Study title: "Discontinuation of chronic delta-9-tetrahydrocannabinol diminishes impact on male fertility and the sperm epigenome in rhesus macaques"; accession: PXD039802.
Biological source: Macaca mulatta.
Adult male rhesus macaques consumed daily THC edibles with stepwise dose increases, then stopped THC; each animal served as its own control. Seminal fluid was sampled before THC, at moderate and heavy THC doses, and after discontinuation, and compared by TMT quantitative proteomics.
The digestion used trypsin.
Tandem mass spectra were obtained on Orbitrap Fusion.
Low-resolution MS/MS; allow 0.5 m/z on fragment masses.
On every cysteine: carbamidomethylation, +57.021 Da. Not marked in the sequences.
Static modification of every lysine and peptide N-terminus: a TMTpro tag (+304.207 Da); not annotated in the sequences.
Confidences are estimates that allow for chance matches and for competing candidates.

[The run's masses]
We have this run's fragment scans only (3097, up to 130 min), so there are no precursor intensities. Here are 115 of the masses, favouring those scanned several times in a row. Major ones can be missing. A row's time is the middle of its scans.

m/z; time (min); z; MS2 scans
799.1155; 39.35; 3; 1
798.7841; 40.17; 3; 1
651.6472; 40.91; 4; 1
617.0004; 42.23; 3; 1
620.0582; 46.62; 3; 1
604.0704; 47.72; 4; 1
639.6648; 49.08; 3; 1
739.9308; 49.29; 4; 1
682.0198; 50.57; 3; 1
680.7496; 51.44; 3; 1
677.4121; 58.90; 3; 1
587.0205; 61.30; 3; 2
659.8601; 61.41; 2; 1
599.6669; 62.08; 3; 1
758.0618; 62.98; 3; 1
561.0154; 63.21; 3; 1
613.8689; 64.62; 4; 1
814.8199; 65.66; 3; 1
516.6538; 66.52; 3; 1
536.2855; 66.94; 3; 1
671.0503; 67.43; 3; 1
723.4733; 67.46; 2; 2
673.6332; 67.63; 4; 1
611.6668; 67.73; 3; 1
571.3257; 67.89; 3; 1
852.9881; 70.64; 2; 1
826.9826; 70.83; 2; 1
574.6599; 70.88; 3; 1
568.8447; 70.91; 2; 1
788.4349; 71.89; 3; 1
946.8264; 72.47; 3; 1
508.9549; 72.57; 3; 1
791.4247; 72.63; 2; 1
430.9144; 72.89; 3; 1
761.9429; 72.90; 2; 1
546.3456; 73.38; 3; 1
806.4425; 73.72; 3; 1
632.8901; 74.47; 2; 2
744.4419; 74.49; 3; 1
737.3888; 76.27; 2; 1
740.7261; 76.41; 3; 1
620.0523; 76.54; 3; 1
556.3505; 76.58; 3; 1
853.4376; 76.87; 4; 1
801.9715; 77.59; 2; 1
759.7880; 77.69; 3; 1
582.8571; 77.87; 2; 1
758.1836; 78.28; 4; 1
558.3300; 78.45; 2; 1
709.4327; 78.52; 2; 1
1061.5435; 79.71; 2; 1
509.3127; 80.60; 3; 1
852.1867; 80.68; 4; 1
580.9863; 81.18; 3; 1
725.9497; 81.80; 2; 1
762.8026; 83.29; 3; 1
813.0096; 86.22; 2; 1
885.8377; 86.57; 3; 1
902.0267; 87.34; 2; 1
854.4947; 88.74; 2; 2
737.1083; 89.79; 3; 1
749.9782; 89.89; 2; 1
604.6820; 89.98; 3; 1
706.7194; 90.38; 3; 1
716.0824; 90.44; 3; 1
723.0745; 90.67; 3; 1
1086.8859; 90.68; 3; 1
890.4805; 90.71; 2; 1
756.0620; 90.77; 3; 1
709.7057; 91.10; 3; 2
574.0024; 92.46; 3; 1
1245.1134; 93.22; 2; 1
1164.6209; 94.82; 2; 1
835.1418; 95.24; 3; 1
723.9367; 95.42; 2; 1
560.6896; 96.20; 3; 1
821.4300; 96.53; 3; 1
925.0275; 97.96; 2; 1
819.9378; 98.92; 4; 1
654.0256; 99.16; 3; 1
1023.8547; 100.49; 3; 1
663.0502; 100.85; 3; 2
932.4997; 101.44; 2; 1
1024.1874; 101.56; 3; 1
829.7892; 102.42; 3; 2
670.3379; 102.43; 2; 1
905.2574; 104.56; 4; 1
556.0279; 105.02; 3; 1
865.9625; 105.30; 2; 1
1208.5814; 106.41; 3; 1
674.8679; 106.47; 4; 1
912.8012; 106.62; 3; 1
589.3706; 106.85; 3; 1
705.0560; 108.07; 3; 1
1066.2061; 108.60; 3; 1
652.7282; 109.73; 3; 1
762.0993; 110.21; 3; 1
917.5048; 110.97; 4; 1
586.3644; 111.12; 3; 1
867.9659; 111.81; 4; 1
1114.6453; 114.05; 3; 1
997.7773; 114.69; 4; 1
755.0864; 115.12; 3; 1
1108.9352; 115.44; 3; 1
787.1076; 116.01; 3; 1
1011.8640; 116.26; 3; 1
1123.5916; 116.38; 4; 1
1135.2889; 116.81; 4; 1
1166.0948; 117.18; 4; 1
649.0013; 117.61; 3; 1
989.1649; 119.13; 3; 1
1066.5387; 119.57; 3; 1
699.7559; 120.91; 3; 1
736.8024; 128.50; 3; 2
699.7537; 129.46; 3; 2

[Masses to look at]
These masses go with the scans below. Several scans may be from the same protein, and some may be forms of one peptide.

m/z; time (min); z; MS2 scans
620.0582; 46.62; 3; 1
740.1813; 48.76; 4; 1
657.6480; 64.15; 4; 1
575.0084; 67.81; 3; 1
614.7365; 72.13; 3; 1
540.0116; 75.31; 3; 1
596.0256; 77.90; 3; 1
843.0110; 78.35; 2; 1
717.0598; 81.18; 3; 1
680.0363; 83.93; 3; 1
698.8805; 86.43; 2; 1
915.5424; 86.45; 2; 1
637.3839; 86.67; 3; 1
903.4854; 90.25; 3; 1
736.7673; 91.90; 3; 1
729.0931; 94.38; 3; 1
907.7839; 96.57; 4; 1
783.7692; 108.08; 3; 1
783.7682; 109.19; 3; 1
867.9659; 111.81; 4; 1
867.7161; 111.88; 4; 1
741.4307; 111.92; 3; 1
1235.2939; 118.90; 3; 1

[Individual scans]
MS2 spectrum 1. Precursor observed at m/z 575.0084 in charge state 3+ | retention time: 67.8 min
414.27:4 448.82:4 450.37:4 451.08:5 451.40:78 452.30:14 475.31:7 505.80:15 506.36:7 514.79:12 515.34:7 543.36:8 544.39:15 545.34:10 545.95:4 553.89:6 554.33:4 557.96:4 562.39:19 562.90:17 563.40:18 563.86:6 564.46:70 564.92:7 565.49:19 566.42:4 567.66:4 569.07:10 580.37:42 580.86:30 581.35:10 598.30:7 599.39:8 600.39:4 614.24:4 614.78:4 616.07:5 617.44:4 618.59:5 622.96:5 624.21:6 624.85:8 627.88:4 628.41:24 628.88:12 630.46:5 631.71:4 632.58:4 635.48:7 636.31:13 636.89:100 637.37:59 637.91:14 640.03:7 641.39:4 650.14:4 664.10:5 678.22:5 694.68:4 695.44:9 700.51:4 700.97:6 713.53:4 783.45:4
Candidate: AVSPPASNMLK, 0.99
Protein: Cysteine rich secretory protein 3 (CRISP3, F7FY55)
What each peak is:
- y1, 451.40
- y1 iso1, 452.30
- b8-H2O(2+), 505.80
- b8(2+), 514.79
- b3-H2O, 544.39
- b3, 562.39
- y2, 564.46
- p-H2O(3+), 569.07
- b9(2+), 580.37
- b10(2+), 636.89
- y3, 695.44

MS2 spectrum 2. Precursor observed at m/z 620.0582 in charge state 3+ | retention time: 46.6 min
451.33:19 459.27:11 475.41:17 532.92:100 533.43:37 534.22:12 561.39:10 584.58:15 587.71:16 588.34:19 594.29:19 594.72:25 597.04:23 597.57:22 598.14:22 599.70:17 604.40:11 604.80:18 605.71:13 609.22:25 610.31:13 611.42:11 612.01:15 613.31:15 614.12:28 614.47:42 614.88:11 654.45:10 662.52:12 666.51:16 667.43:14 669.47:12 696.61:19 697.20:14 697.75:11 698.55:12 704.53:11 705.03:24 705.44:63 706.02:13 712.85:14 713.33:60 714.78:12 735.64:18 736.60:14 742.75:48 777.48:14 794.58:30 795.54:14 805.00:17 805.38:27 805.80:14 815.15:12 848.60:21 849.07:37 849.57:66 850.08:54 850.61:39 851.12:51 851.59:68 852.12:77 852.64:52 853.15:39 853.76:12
Candidate: KIVDQNTK, 0.95
Protein: Carboxypeptidase E (CPE, F7FE30)
What each peak is:
- y1, 451.33
- b4(2+), 532.92
- y7(2+), 561.39
- b5(2+), 597.04
- y3, 666.51
- b7(2+), 704.53
- y4, 794.58
- y4 iso1, 795.54

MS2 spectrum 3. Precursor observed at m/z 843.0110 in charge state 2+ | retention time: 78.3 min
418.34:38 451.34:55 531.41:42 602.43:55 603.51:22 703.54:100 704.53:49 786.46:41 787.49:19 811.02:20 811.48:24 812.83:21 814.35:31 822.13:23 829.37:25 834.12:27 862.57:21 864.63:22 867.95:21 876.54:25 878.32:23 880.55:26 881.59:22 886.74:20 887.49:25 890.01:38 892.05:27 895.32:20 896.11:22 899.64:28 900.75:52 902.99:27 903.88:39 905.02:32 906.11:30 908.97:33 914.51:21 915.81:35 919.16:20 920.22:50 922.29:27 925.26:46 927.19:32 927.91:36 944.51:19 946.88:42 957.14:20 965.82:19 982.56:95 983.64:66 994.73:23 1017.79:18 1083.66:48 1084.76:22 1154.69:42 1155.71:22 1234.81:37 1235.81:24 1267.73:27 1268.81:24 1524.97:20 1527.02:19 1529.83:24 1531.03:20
Candidate: LIATPVGYDK, 0.99
Protein: Beta-microseminoprotein (MSMB, P25142)
What each peak is:
- b1, 418.34
- y1, 451.34
- b2, 531.41
- b3, 602.43
- b3 iso1, 603.51
- b4, 703.54
- b4 iso1, 704.53
- y4, 786.46
- y4 iso1, 787.49
- p-H2O(2+), 834.12
- b6, 899.64
- y6, 982.56
- y6 iso1, 983.64
- y7, 1083.66
- y7 iso1, 1084.76
- y8, 1154.69
- y8 iso1, 1155.71
- b9, 1234.81
- b9 iso1, 1235.81
- y9, 1267.73
- y9 iso1, 1268.81

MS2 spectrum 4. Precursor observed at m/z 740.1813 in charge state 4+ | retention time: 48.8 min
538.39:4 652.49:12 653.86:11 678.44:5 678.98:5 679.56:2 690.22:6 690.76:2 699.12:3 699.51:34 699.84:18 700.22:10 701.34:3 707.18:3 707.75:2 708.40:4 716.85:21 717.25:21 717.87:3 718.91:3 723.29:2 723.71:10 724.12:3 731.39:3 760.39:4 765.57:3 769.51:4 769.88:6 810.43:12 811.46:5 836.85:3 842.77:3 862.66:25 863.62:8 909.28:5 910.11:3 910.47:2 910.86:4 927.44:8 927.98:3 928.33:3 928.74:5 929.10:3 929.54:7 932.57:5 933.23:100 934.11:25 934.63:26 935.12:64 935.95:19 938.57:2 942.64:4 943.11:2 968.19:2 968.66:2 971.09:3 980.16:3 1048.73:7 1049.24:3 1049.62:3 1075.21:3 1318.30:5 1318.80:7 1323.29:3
Candidate: ECTDLKGNKHPINSK, 0.99
Protein: Beta-microseminoprotein (MSMB, P25142)
What each peak is:
- y2, 538.39
- y3, 652.49
- b9(3+), 653.86
- b10(3+), 699.51
- y7(2+) or y11(3+), 716.85
- y4, 765.57
- b4, 810.43
- b4 iso1, 811.46
- y5, 862.66
- y5 iso1, 863.62
- b9(2+), 980.16
- b10(2+), 1048.73

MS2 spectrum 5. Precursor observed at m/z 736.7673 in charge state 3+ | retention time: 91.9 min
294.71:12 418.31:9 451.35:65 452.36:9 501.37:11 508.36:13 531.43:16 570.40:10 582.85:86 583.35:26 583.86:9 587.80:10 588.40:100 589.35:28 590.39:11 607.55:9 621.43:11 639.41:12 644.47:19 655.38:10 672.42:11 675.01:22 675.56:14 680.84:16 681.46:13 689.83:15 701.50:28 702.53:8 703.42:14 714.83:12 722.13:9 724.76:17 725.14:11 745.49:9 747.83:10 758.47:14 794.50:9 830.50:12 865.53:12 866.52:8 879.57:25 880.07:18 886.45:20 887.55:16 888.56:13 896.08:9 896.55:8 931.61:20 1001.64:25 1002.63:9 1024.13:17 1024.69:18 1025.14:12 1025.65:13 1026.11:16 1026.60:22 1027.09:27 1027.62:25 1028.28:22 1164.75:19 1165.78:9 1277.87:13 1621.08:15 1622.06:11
Candidate: LILNENYLTELHK, 0.99
Protein: Leucine-rich repeat-containing protein 37A3 (LRRC37A2, H9FCU2)
What each peak is:
- y2(2+), 294.71
- b1, 418.31
- y1, 451.35
- y1 iso1, 452.36
- b6(2+), 501.37
- b2, 531.43
- y2-H2O, 570.40
- b7(2+), 582.85
- y2, 588.40
- y2 iso1, 589.35
- b8(2+), 639.41
- b3, 644.47
- b9(2+), 689.83
- y3, 701.50
- y3 iso1, 702.53
- b10-H2O(2+), 745.49
- b4, 758.47
- y4, 830.50
- b12(2+), 879.57
- y12(2+), 896.08
- y5, 931.61
- b6, 1001.64
- b6 iso1, 1002.63
- y6-NH3, 1027.62
- b7, 1164.75
- b7 iso1, 1165.78
- b8, 1277.87
- b11, 1621.08
- b11 iso1, 1622.06

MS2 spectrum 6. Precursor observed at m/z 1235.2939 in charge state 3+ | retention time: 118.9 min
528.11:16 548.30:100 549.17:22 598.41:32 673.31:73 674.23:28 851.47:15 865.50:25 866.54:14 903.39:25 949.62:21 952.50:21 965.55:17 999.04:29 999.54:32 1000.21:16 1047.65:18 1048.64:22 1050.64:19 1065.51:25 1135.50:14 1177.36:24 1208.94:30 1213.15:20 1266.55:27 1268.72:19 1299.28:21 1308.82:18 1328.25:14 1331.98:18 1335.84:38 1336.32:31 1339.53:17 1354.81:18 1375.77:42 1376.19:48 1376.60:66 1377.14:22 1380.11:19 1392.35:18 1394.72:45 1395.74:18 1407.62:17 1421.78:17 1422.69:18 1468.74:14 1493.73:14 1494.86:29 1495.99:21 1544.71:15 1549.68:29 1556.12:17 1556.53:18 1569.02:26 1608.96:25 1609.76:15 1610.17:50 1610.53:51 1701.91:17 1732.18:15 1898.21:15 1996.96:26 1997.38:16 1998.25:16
Candidate: no confident match

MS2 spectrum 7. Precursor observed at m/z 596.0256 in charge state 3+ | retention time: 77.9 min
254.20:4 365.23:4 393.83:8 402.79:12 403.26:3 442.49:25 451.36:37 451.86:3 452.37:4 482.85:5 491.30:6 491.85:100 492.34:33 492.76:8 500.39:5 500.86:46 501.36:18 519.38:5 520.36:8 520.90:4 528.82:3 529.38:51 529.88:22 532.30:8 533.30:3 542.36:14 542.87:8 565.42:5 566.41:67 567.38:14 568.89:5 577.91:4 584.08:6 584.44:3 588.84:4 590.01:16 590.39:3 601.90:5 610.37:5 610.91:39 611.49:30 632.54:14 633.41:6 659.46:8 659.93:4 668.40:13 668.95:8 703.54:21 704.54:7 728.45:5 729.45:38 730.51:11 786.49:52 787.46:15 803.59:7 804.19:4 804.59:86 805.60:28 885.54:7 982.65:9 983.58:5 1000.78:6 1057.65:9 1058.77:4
Against scan 3, the neutral mass is about 101.05 Da heavier. Recurring here: scan 3's y1, y4 and y6. Shifted by that mass: scan 3's b1 to 519.38 (b2 here), b2 to 632.54 (b3 here), b3 to 703.54 (b4 here), b4 to 804.59 (b5 here), b6 to 1000.78 (b7 here).
Candidate: TLIATPVGYDK, 0.99
Protein: Beta-microseminoprotein (MSMB, P25142)
What each peak is:
- y3(2+), 365.23
- b5(2+), 402.79
- b6-H2O(2+), 442.49
- y1, 451.36
- y6(2+), 491.85
- b7(2+), 500.86
- b2, 519.38
- b8-H2O(2+), 520.36
- b8(2+), 529.38
- y7(2+), 542.36
- y2, 566.41
- y2 iso1, 567.38
- y8(2+), 577.91
- p-H2O(3+), 590.01
- b9-H2O(2+), 601.90
- b9(2+), 610.91
- b3, 632.54
- b3 iso1, 633.41
- b10-H2O(2+), 659.46
- b10(2+), 668.40
- b4, 703.54
- b4 iso1, 704.54
- y3, 729.45
- y3 iso1, 730.51
- y4, 786.49
- y4 iso1, 787.46
- b5, 804.59
- b5 iso1, 805.60
- y5, 885.54
- y6, 982.65
- y6 iso1, 983.58
- b7, 1000.78
- b8, 1057.65
- b8 iso1, 1058.77

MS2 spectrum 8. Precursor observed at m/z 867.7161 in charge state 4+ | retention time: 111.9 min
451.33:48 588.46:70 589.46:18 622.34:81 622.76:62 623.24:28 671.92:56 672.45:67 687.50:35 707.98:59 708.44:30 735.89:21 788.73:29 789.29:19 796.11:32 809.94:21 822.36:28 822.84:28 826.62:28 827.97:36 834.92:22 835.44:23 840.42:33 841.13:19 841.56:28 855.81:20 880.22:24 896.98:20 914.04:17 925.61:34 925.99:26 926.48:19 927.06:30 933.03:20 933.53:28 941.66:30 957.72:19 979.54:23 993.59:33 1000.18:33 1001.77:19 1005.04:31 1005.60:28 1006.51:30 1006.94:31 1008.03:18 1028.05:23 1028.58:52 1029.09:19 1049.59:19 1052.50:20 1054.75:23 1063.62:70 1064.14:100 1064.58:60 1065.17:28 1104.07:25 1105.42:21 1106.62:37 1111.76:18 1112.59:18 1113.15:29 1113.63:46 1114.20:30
Candidate: ISQACELHVAGFDFEVLNEGFLVHK, 0.99
Protein: Beta-1,4-glucuronyltransferase 1 (B4GAT1, G7NC61)
What each peak is:
- y1, 451.33
- y2, 588.46
- y2 iso1, 589.46
- b8(2+), 622.34
- b9(2+), 671.92
- y3, 687.50
- b11(2+), 735.89
- y13(2+), 925.99
- b6, 993.59
- b15(2+), 1005.04
- y15(2+), 1028.05
- b16(2+) or y16-H2O(2+), 1054.75
- y16(2+), 1063.62
- b7, 1106.62
- y17(2+), 1113.15

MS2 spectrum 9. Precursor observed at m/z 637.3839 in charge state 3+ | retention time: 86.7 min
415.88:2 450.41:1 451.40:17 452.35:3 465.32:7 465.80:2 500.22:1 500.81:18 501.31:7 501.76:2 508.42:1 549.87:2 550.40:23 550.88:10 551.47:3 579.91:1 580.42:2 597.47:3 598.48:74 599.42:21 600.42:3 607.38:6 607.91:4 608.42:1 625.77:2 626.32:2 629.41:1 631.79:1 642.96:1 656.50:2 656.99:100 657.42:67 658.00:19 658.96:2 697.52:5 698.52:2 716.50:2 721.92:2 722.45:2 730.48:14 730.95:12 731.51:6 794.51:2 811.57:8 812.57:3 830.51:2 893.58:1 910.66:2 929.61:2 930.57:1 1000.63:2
Candidate: GSPAVNVAVNVFK, 0.99
Protein: Transthyretin (TTR, A0A5F8AU90)
What each peak is:
- y1, 451.40
- y1 iso1, 452.35
- b7(2+), 465.32
- b8(2+), 500.81
- b9(2+), 550.40
- y2-H2O, 580.42
- y2, 598.48
- b10(2+), 607.38
- b11(2+), 656.99
- y3, 697.52
- y3 iso1, 698.52
- b5, 716.50
- b12(2+), 730.48
- y4, 811.57

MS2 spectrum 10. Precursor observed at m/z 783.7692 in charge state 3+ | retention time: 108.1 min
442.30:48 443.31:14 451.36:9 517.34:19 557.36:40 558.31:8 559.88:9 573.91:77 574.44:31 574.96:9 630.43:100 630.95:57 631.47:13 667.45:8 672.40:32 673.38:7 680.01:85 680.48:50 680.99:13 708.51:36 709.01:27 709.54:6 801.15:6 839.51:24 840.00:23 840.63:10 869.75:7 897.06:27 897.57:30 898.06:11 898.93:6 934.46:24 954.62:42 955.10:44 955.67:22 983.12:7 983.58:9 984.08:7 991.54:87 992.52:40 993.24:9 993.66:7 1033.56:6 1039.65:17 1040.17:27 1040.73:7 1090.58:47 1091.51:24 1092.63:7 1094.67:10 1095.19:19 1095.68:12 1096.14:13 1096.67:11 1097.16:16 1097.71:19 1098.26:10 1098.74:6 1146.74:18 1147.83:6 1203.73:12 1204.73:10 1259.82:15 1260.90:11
Candidate: RPFGISALIVGFDDDGIPR, 0.99
Protein: Proteasome subunit alpha type (EGK_09595, G7NKI2)
What each peak is:
- y4, 442.30
- y4 iso1, 443.31
- b7(2+), 517.34
- y5, 557.36
- y5 iso1, 558.31
- b8(2+), 573.91
- b9(2+), 630.43
- y6, 672.40
- y6 iso1, 673.38
- b10(2+), 680.01
- b11(2+), 708.51
- b13(2+), 839.51
- y8, 934.46
- b15(2+), 954.62
- b16(2+), 983.12
- y9, 991.54
- y9 iso1, 992.52
- b7, 1033.56
- b17(2+), 1039.65
- y10, 1090.58
- y10 iso1, 1091.51
- b8, 1146.74
- b8 iso1, 1147.83
- y11, 1203.73
- y11 iso1, 1204.73
- b9, 1259.82
- b9 iso1, 1260.90

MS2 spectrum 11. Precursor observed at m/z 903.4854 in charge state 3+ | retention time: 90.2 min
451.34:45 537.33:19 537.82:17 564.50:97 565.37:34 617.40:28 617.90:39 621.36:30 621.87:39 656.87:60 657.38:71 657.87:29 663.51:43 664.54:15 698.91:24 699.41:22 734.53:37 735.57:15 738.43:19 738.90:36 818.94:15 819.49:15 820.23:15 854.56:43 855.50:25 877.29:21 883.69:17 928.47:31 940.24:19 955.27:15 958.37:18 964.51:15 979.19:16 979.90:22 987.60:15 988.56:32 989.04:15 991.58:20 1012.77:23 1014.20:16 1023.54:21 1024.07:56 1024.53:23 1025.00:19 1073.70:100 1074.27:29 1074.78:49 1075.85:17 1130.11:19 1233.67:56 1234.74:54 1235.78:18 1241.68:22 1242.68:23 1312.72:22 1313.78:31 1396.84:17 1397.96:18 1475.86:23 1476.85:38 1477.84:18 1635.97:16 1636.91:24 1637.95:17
Candidate: SSYLVGCGIAYCPNQAVLK, 0.99
Protein: Cysteine rich secretory protein 3 (CRISP3, F7FY55)
What each peak is:
- y1, 451.34
- y7(2+), 537.33
- y2, 564.50
- y2 iso1, 565.37
- y8(2+), 617.40
- b9(2+), 621.36
- b10(2+), 656.87
- y3, 663.51
- y3 iso1, 664.54
- y9(2+), 698.91
- y4, 734.53
- y4 iso1, 735.57
- b11(2+), 738.43
- y12(2+), 819.49
- b5, 854.56
- b5 iso1, 855.50
- y14(2+), 928.47
- b15-H2O(2+), 979.19
- b16(2+), 1023.54
- y7, 1073.70
- y8, 1233.67
- y8 iso1, 1234.74
- b9, 1241.68
- b10, 1312.72
- y9, 1396.84
- y9 iso1, 1397.96
- b11, 1475.86

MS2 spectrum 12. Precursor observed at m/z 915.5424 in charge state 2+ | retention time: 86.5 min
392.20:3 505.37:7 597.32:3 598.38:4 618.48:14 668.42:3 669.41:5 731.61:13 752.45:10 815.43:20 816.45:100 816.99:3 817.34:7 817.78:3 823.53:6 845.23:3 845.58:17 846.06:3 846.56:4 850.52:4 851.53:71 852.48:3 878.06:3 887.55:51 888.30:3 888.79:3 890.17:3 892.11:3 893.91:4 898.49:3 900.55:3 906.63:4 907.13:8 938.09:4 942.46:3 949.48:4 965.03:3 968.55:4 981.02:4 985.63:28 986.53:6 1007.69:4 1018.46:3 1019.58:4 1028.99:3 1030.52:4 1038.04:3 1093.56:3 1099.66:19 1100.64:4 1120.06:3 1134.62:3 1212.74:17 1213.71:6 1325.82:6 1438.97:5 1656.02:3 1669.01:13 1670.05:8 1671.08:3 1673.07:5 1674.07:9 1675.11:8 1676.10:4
Candidate: SLILNPNNSTALLR, 0.99
Protein: Protein SGT1 homolog (SUGT1, F7FZ92)
What each peak is:
- b1, 392.20
- b2, 505.37
- b3, 618.48
- b4, 731.61
- b5, 845.58
- p-H2O(2+), 906.63
- y9-NH3, 968.55
- y9, 985.63
- y9 iso1, 986.53
- y10, 1099.66
- y10 iso1, 1100.64
- y11, 1212.74
- y11 iso1, 1213.71
- y12, 1325.82
- y13, 1438.97
- b13, 1656.02

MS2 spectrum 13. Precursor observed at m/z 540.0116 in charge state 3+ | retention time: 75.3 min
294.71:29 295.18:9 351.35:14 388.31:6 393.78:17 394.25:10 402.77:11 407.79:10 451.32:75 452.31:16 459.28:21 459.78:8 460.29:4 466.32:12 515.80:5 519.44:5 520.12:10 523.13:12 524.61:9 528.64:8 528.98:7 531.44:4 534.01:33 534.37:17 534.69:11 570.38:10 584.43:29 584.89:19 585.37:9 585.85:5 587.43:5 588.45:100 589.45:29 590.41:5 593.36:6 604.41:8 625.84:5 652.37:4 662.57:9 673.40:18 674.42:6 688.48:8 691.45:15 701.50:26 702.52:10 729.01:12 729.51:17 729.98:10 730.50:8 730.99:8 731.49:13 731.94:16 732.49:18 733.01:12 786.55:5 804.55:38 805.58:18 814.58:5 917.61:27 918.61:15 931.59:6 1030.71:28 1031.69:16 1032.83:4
Candidate: EVASIILHK, 0.99
Protein: peptide-methionine (S)-S-oxide reductase (PRSS55, A0A1D5QR22)
What each peak is:
- y2(2+), 294.71
- y3(2+), 351.35
- b5-H2O(2+), 393.78
- b5(2+), 402.77
- y4(2+), 407.79
- y1, 451.32
- y1 iso1, 452.31
- b6(2+), 459.28
- b7(2+), 515.80
- p-H2O(3+), 534.01
- y2-H2O, 570.38
- y2, 588.45
- y2 iso1, 589.45
- b3, 604.41
- b4-H2O, 673.40
- b4-H2O iso1, 674.42
- b4, 691.45
- y3, 701.50
- y3 iso1, 702.52
- b5-H2O, 786.55
- b5, 804.55
- b5 iso1, 805.58
- y4, 814.58
- b6, 917.61
- b6 iso1, 918.61
- b7, 1030.71
- b7 iso1, 1031.69

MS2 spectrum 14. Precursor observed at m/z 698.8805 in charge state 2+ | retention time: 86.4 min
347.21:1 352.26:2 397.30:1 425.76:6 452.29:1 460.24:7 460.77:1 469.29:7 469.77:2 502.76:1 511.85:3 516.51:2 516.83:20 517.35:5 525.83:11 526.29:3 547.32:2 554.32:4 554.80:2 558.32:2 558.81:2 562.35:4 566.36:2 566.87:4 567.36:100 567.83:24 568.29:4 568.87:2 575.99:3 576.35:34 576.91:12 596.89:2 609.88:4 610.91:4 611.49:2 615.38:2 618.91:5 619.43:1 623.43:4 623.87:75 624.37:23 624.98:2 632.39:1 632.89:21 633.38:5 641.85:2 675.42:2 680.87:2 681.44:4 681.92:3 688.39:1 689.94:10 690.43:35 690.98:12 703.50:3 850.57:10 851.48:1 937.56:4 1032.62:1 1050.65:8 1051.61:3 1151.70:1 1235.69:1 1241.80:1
Candidate: FNHFSLTLN, 0.99
Protein: Glucose-6-phosphate isomerase (GPI, A0A1D5Q5F5)
What each peak is:
- y4, 460.24
- b6-H2O(2+), 516.83
- b6(2+), 525.83
- y5, 547.32
- b2, 566.36
- b7-H2O(2+), 567.36
- b7(2+), 576.35
- b8-H2O(2+), 623.87
- b8(2+), 632.89
- p-H2O(2+), 689.94
- b3, 703.50
- b4, 850.57
- b4 iso1, 851.48
- b5, 937.56
- b6, 1050.65
- b6 iso1, 1051.61

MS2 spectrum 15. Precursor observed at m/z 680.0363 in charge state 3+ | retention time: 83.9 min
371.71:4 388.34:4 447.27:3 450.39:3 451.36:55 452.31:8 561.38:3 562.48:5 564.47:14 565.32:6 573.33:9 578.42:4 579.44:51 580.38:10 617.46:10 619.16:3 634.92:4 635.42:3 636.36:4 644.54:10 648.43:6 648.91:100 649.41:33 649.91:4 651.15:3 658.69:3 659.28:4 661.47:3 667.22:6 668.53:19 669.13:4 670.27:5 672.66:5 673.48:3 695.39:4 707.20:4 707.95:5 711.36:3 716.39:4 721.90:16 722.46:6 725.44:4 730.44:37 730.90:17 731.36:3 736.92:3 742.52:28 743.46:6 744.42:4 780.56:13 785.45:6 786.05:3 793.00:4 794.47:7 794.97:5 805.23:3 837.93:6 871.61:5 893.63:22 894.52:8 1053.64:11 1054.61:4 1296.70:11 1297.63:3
Candidate: LAQYLCNEYQK, 0.99
Protein: Carboxypeptidase E (CPE, F7FE30)
What each peak is:
- y1, 451.36
- y1 iso1, 452.31
- y2-H2O, 561.38
- y6-H2O(2+), 564.47
- y6(2+), 573.33
- y2, 579.44
- y2 iso1, 580.38
- b3, 617.46
- b8(2+), 648.91
- y8(2+), 711.36
- y3-NH3, 725.44
- b9(2+), 730.44
- y3, 742.52
- y3 iso1, 743.46
- b4, 780.56
- b10-H2O(2+), 785.45
- b10(2+), 794.47
- y4, 871.61
- b5, 893.63
- b5 iso1, 894.52
- b6, 1053.64
- b6 iso1, 1054.61
- b8, 1296.70
- b8 iso1, 1297.63

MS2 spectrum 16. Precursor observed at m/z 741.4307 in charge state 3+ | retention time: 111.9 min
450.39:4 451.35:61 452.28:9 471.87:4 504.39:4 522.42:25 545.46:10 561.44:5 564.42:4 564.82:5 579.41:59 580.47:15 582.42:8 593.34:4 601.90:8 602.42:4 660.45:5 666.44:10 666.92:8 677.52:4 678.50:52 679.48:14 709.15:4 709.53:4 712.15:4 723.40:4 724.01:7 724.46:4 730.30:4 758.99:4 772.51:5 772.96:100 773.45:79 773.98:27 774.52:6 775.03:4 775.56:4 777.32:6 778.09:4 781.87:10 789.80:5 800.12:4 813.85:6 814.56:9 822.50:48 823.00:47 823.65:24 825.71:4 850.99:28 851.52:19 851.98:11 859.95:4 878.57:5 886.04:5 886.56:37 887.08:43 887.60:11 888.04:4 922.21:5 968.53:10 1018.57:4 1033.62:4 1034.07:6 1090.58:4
Candidate: SEPWTLALENVVGAK, 0.99
Protein: Angiotensin-converting enzyme (ACE2, B6DUE7)
What each peak is:
- y1, 451.35
- y1 iso1, 452.28
- y2, 522.42
- b7(2+), 545.46
- y3-H2O, 561.44
- y3, 579.41
- y3 iso1, 580.47
- b8(2+), 601.90
- b9(2+), 666.44
- y4, 678.50
- y4 iso1, 679.48
- b11(2+), 772.96
- b12(2+), 822.50
- b13(2+), 850.99
- b14(2+), 886.56
- b6, 1018.57

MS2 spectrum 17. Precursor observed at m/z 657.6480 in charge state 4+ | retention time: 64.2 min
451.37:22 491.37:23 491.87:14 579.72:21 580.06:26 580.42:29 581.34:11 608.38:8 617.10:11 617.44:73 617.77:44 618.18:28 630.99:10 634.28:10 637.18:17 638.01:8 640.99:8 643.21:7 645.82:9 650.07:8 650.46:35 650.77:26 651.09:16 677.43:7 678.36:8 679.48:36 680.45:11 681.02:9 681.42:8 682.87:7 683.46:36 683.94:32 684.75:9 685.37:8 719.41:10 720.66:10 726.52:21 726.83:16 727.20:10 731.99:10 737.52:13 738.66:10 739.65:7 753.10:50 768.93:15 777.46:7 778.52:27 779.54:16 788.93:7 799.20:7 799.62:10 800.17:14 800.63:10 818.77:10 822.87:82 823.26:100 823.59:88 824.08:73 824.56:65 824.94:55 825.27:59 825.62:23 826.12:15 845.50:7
Candidate: KEDCKYIVVEK, 0.85
Protein: Beta-microseminoprotein (MSMB, P25142)
What each peak is:
- y1, 451.37
- b3(2+), 491.37
- y2, 580.42
- y2 iso1, 581.34
- b7(3+), 617.44
- b8(3+), 650.46
- y3, 679.48
- y3 iso1, 680.45
- b9(3+), 683.46
- b1, 737.52
- y4, 778.52
- y4 iso1, 779.54

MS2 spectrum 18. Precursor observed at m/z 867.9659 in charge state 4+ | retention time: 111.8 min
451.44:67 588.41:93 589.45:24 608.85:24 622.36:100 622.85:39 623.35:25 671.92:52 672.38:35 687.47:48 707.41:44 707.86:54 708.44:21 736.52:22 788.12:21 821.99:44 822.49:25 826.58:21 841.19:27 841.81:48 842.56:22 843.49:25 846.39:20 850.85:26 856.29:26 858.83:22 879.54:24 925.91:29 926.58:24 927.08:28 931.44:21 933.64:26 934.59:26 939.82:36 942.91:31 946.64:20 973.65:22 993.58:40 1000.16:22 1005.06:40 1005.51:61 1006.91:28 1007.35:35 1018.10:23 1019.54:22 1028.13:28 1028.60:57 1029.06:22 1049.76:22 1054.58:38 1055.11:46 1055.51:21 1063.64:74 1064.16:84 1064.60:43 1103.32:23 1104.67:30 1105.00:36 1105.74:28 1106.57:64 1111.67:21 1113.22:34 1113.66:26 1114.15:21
Candidate: ISQACELHVAGFDFEVLNEGFLVHK via the M+1 peak, 0.45
Protein: Beta-1,4-glucuronyltransferase 1 (B4GAT1, G7NC61), if the peptide is right
What each peak is:
- y1, 451.44
- y2, 588.41
- y2 iso1, 589.45
- b8(2+), 622.36
- b9(2+), 671.92
- y3, 687.47
- b10(2+), 707.41
- b6, 993.58
- b15(2+), 1005.06
- y15(2+), 1028.13
- b16(2+), 1054.58
- y16(2+), 1063.64
- b7, 1106.57
- y17(2+), 1113.22

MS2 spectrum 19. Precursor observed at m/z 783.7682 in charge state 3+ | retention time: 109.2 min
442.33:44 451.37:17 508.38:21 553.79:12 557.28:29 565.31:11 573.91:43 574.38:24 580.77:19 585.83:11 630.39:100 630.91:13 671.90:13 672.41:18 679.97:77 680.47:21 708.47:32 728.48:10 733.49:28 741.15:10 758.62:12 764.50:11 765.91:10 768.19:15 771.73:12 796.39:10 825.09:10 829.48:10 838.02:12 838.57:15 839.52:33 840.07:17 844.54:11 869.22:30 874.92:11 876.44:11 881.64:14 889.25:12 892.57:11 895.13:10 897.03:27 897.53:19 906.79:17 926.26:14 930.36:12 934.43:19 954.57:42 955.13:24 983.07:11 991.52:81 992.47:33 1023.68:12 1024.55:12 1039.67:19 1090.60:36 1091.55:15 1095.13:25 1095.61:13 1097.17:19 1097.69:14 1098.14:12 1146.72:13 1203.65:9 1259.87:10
Same precursor as scan 10. The peaks in common include scan 10's b17(2+), y4, y5, y6, y8, y9, y10 and y11.
Candidate: RPFGISALIVGFDDDGIPR, 0.99
Protein: Proteasome subunit alpha type (EGK_09595, G7NKI2)
What each peak is:
- y4, 442.33
- y5, 557.28
- b8(2+), 573.91
- b9(2+), 630.39
- y6, 672.41
- b10(2+), 679.97
- b11(2+), 708.47
- b13(2+), 839.52
- y8, 934.43
- b15(2+), 954.57
- b16(2+), 983.07
- y9, 991.52
- y9 iso1, 992.47
- b17(2+), 1039.67
- y10, 1090.60
- y10 iso1, 1091.55
- b8, 1146.72
- y11, 1203.65
- b9, 1259.87

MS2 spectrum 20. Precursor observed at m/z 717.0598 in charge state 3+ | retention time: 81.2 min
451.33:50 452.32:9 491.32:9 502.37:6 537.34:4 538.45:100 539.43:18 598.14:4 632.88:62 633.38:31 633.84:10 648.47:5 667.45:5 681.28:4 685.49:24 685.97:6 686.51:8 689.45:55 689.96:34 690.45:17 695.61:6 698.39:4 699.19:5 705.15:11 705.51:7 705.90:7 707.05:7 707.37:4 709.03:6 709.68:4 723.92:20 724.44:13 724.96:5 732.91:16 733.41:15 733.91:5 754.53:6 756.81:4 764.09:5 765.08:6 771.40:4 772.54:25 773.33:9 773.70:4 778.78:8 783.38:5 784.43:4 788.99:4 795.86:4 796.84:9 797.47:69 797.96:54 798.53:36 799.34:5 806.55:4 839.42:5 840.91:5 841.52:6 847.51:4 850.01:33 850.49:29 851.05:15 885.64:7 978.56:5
Candidate: GNTAAQMSQALSFSK, 0.99
Protein: Serpin B6 (LOC702046, A0A5F7Z7I9)
What each peak is:
- y1, 451.33
- y1 iso1, 452.32
- y2, 538.45
- y2 iso1, 539.43
- b10(2+), 632.88
- b4, 648.47
- y3, 685.49
- b11(2+), 689.45
- b12-H2O(2+), 723.92
- b12(2+), 732.91
- y4-H2O, 754.53
- y4, 772.54
- b13-H2O(2+), 797.47
- b6, 847.51
- b14(2+), 850.01
- y5, 885.64
- b7, 978.56

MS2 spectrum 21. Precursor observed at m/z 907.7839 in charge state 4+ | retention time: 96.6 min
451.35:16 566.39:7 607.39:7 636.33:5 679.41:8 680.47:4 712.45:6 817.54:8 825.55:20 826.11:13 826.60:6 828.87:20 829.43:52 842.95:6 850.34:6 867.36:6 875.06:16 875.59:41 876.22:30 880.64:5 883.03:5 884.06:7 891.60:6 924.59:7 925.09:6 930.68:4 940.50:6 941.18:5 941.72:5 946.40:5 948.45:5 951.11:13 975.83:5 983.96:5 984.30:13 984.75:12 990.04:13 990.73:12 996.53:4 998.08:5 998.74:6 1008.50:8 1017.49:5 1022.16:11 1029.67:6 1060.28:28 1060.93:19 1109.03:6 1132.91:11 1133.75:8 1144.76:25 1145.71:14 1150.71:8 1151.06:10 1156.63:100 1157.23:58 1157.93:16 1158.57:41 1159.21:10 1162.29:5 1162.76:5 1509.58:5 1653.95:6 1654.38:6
Candidate: SNTPILVDGKDVMPEVNKVLDK, 0.99
Protein: Glucose-6-phosphate isomerase (GPI, A0A1D5Q5F5)
What each peak is:
- y1, 451.35
- y2, 566.39
- b3, 607.39
- y3, 679.41
- y3 iso1, 680.47
- y7(2+), 712.45
- b5 or b10(2+), 817.54
- y9(2+), 825.55
- y14(3+), 828.87
- y15(3+), 867.36
- b11(2+), 875.06
- b12(2+), 924.59
- b6, 930.68
- y11(2+), 940.50
- b18(3+), 951.11
- y18(3+), 975.83
- b19(3+), 984.30
- b13(2+), 990.04
- y12(2+), 998.08
- b7, 1029.67
- b21(3+), 1060.28
- b8, 1144.76
- b8 iso1, 1145.71

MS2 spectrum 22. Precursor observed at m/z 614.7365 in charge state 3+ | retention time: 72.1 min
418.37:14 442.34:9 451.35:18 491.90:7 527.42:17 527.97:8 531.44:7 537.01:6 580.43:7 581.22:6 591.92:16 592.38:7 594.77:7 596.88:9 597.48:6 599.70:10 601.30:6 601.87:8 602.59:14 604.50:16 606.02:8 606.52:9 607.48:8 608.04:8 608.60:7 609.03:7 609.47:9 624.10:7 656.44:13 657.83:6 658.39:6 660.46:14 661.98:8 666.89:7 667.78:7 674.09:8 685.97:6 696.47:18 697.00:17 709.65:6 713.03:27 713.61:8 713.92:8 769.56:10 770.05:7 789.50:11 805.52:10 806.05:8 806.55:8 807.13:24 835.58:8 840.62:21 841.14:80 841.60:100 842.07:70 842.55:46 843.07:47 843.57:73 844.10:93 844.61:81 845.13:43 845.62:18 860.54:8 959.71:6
Candidate: LLEEAVKK, 0.99
Protein: Lipolysis-stimulated lipoprotein receptor (EGK_10470, G7NM44)
What each peak is:
- b1, 418.37
- y2(2+), 442.34
- y1, 451.35
- y4(2+), 527.42
- b2, 531.44
- y5(2+), 591.92
- y6(2+), 656.44
- b3, 660.46
- b7(2+), 696.47
- y7(2+), 713.03
- b4, 789.50
- b5, 860.54
- b6, 959.71

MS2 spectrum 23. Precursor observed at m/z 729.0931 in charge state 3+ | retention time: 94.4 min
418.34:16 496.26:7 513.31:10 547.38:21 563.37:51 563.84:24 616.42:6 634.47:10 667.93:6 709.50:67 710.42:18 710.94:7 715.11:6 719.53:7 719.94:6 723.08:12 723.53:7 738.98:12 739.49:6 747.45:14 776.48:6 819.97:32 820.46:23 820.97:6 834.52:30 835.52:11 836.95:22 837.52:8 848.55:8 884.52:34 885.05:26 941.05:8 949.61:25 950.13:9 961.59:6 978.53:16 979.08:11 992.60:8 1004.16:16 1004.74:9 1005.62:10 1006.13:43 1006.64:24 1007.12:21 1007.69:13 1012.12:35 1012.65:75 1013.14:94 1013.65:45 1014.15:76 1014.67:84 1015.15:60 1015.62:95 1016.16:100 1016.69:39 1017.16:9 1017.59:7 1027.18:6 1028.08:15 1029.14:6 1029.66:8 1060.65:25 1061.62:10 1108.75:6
Candidate: LESLSPEFLRPVPQLR, 0.99
Protein: Leucine rich alpha-2-glycoprotein 1 (LRG1, F7HCV8)
What each peak is:
- b1, 418.34
- y4-NH3, 496.26
- y4, 513.31
- b2, 547.38
- y9(2+), 563.37
- b3-H2O, 616.42
- b3, 634.47
- y6, 709.50
- y6 iso1, 710.42
- y12-H2O(2+), 710.94
- a4, 719.53
- y12(2+), 719.94
- b10(2+), 738.98
- b4, 747.45
- y13(2+), 776.48
- y14(2+), 819.97
- b5, 834.52
- b5 iso1, 835.52
- b12(2+), 836.95
- y7-NH3, 848.55
- y15(2+), 884.52
- b14(2+), 949.61
- y8-NH3, 961.59
- y8, 978.53
- b15(2+), 1006.13
- b7, 1060.65
- b7 iso1, 1061.62
- y9-NH3, 1108.75

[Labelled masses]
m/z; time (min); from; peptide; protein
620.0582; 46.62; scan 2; KIVDQNTK; CPE
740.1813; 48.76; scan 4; ECTDLKGNKHPINSK; MSMB
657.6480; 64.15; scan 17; KEDCKYIVVEK; MSMB
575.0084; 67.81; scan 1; AVSPPASNMLK; CRISP3
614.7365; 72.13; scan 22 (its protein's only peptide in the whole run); LLEEAVKK; Lipolysis-stimulated lipoprotein receptor (G7NM44) (rests on one peptide)
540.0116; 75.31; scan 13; EVASIILHK; PRSS55
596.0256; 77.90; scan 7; TLIATPVGYDK; MSMB
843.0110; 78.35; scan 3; LIATPVGYDK; MSMB
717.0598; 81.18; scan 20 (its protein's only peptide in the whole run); GNTAAQMSQALSFSK; Serpin B6 (A0A5F7Z7I9) (rests on one peptide)
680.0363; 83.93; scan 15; LAQYLCNEYQK; CPE
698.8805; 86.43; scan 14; FNHFSLTLN; GPI
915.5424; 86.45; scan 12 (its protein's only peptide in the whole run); SLILNPNNSTALLR; SUGT1 (rests on one peptide)
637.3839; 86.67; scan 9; GSPAVNVAVNVFK; TTR
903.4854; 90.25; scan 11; SSYLVGCGIAYCPNQAVLK; CRISP3
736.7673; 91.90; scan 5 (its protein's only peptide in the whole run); LILNENYLTELHK; LRRC37A2 (rests on one peptide)
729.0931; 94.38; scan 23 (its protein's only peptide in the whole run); LESLSPEFLRPVPQLR; LRG1 (rests on one peptide)
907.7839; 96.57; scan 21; SNTPILVDGKDVMPEVNKVLDK; GPI
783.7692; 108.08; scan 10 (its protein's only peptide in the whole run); RPFGISALIVGFDDDGIPR; Proteasome subunit alpha type (G7NKI2) (rests on one peptide)
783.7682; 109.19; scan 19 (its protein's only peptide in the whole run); RPFGISALIVGFDDDGIPR; Proteasome subunit alpha type (G7NKI2) (rests on one peptide)
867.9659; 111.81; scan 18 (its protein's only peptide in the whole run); ISQACELHVAGFDFEVLNEGFLVHK via the M+1 peak (only a guess); B4GAT1, if the peptide is right (rests on one peptide)
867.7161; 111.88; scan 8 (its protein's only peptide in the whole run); ISQACELHVAGFDFEVLNEGFLVHK; B4GAT1 (rests on one peptide)
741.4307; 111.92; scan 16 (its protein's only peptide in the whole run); SEPWTLALENVVGAK; ACE2 (rests on one peptide)
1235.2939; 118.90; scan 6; unlabelled; -

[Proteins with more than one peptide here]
- Scans 1 and 11: 2 peptides of Cysteine rich secretory protein 3 (CRISP3, F7FY55). These scans cover residues 102-112 and 196-214 of its 295 residues.
- Scans 2 and 15: 2 peptides of Carboxypeptidase E (CPE, F7FE30). These scans cover residues 127-137 and 217-224 of its 476 residues.
- Scans 3, 4, 7 and 17: 4 peptides of Beta-microseminoprotein (MSMB, P25142). These scans cover residues 37-51, 71-81 and 90-100 of its 114 residues.
- Scans 14 and 21: 2 peptides of Glucose-6-phosphate isomerase (GPI, A0A1D5Q5F5). These scans cover residues 79-87 and 149-170 of its 600 residues.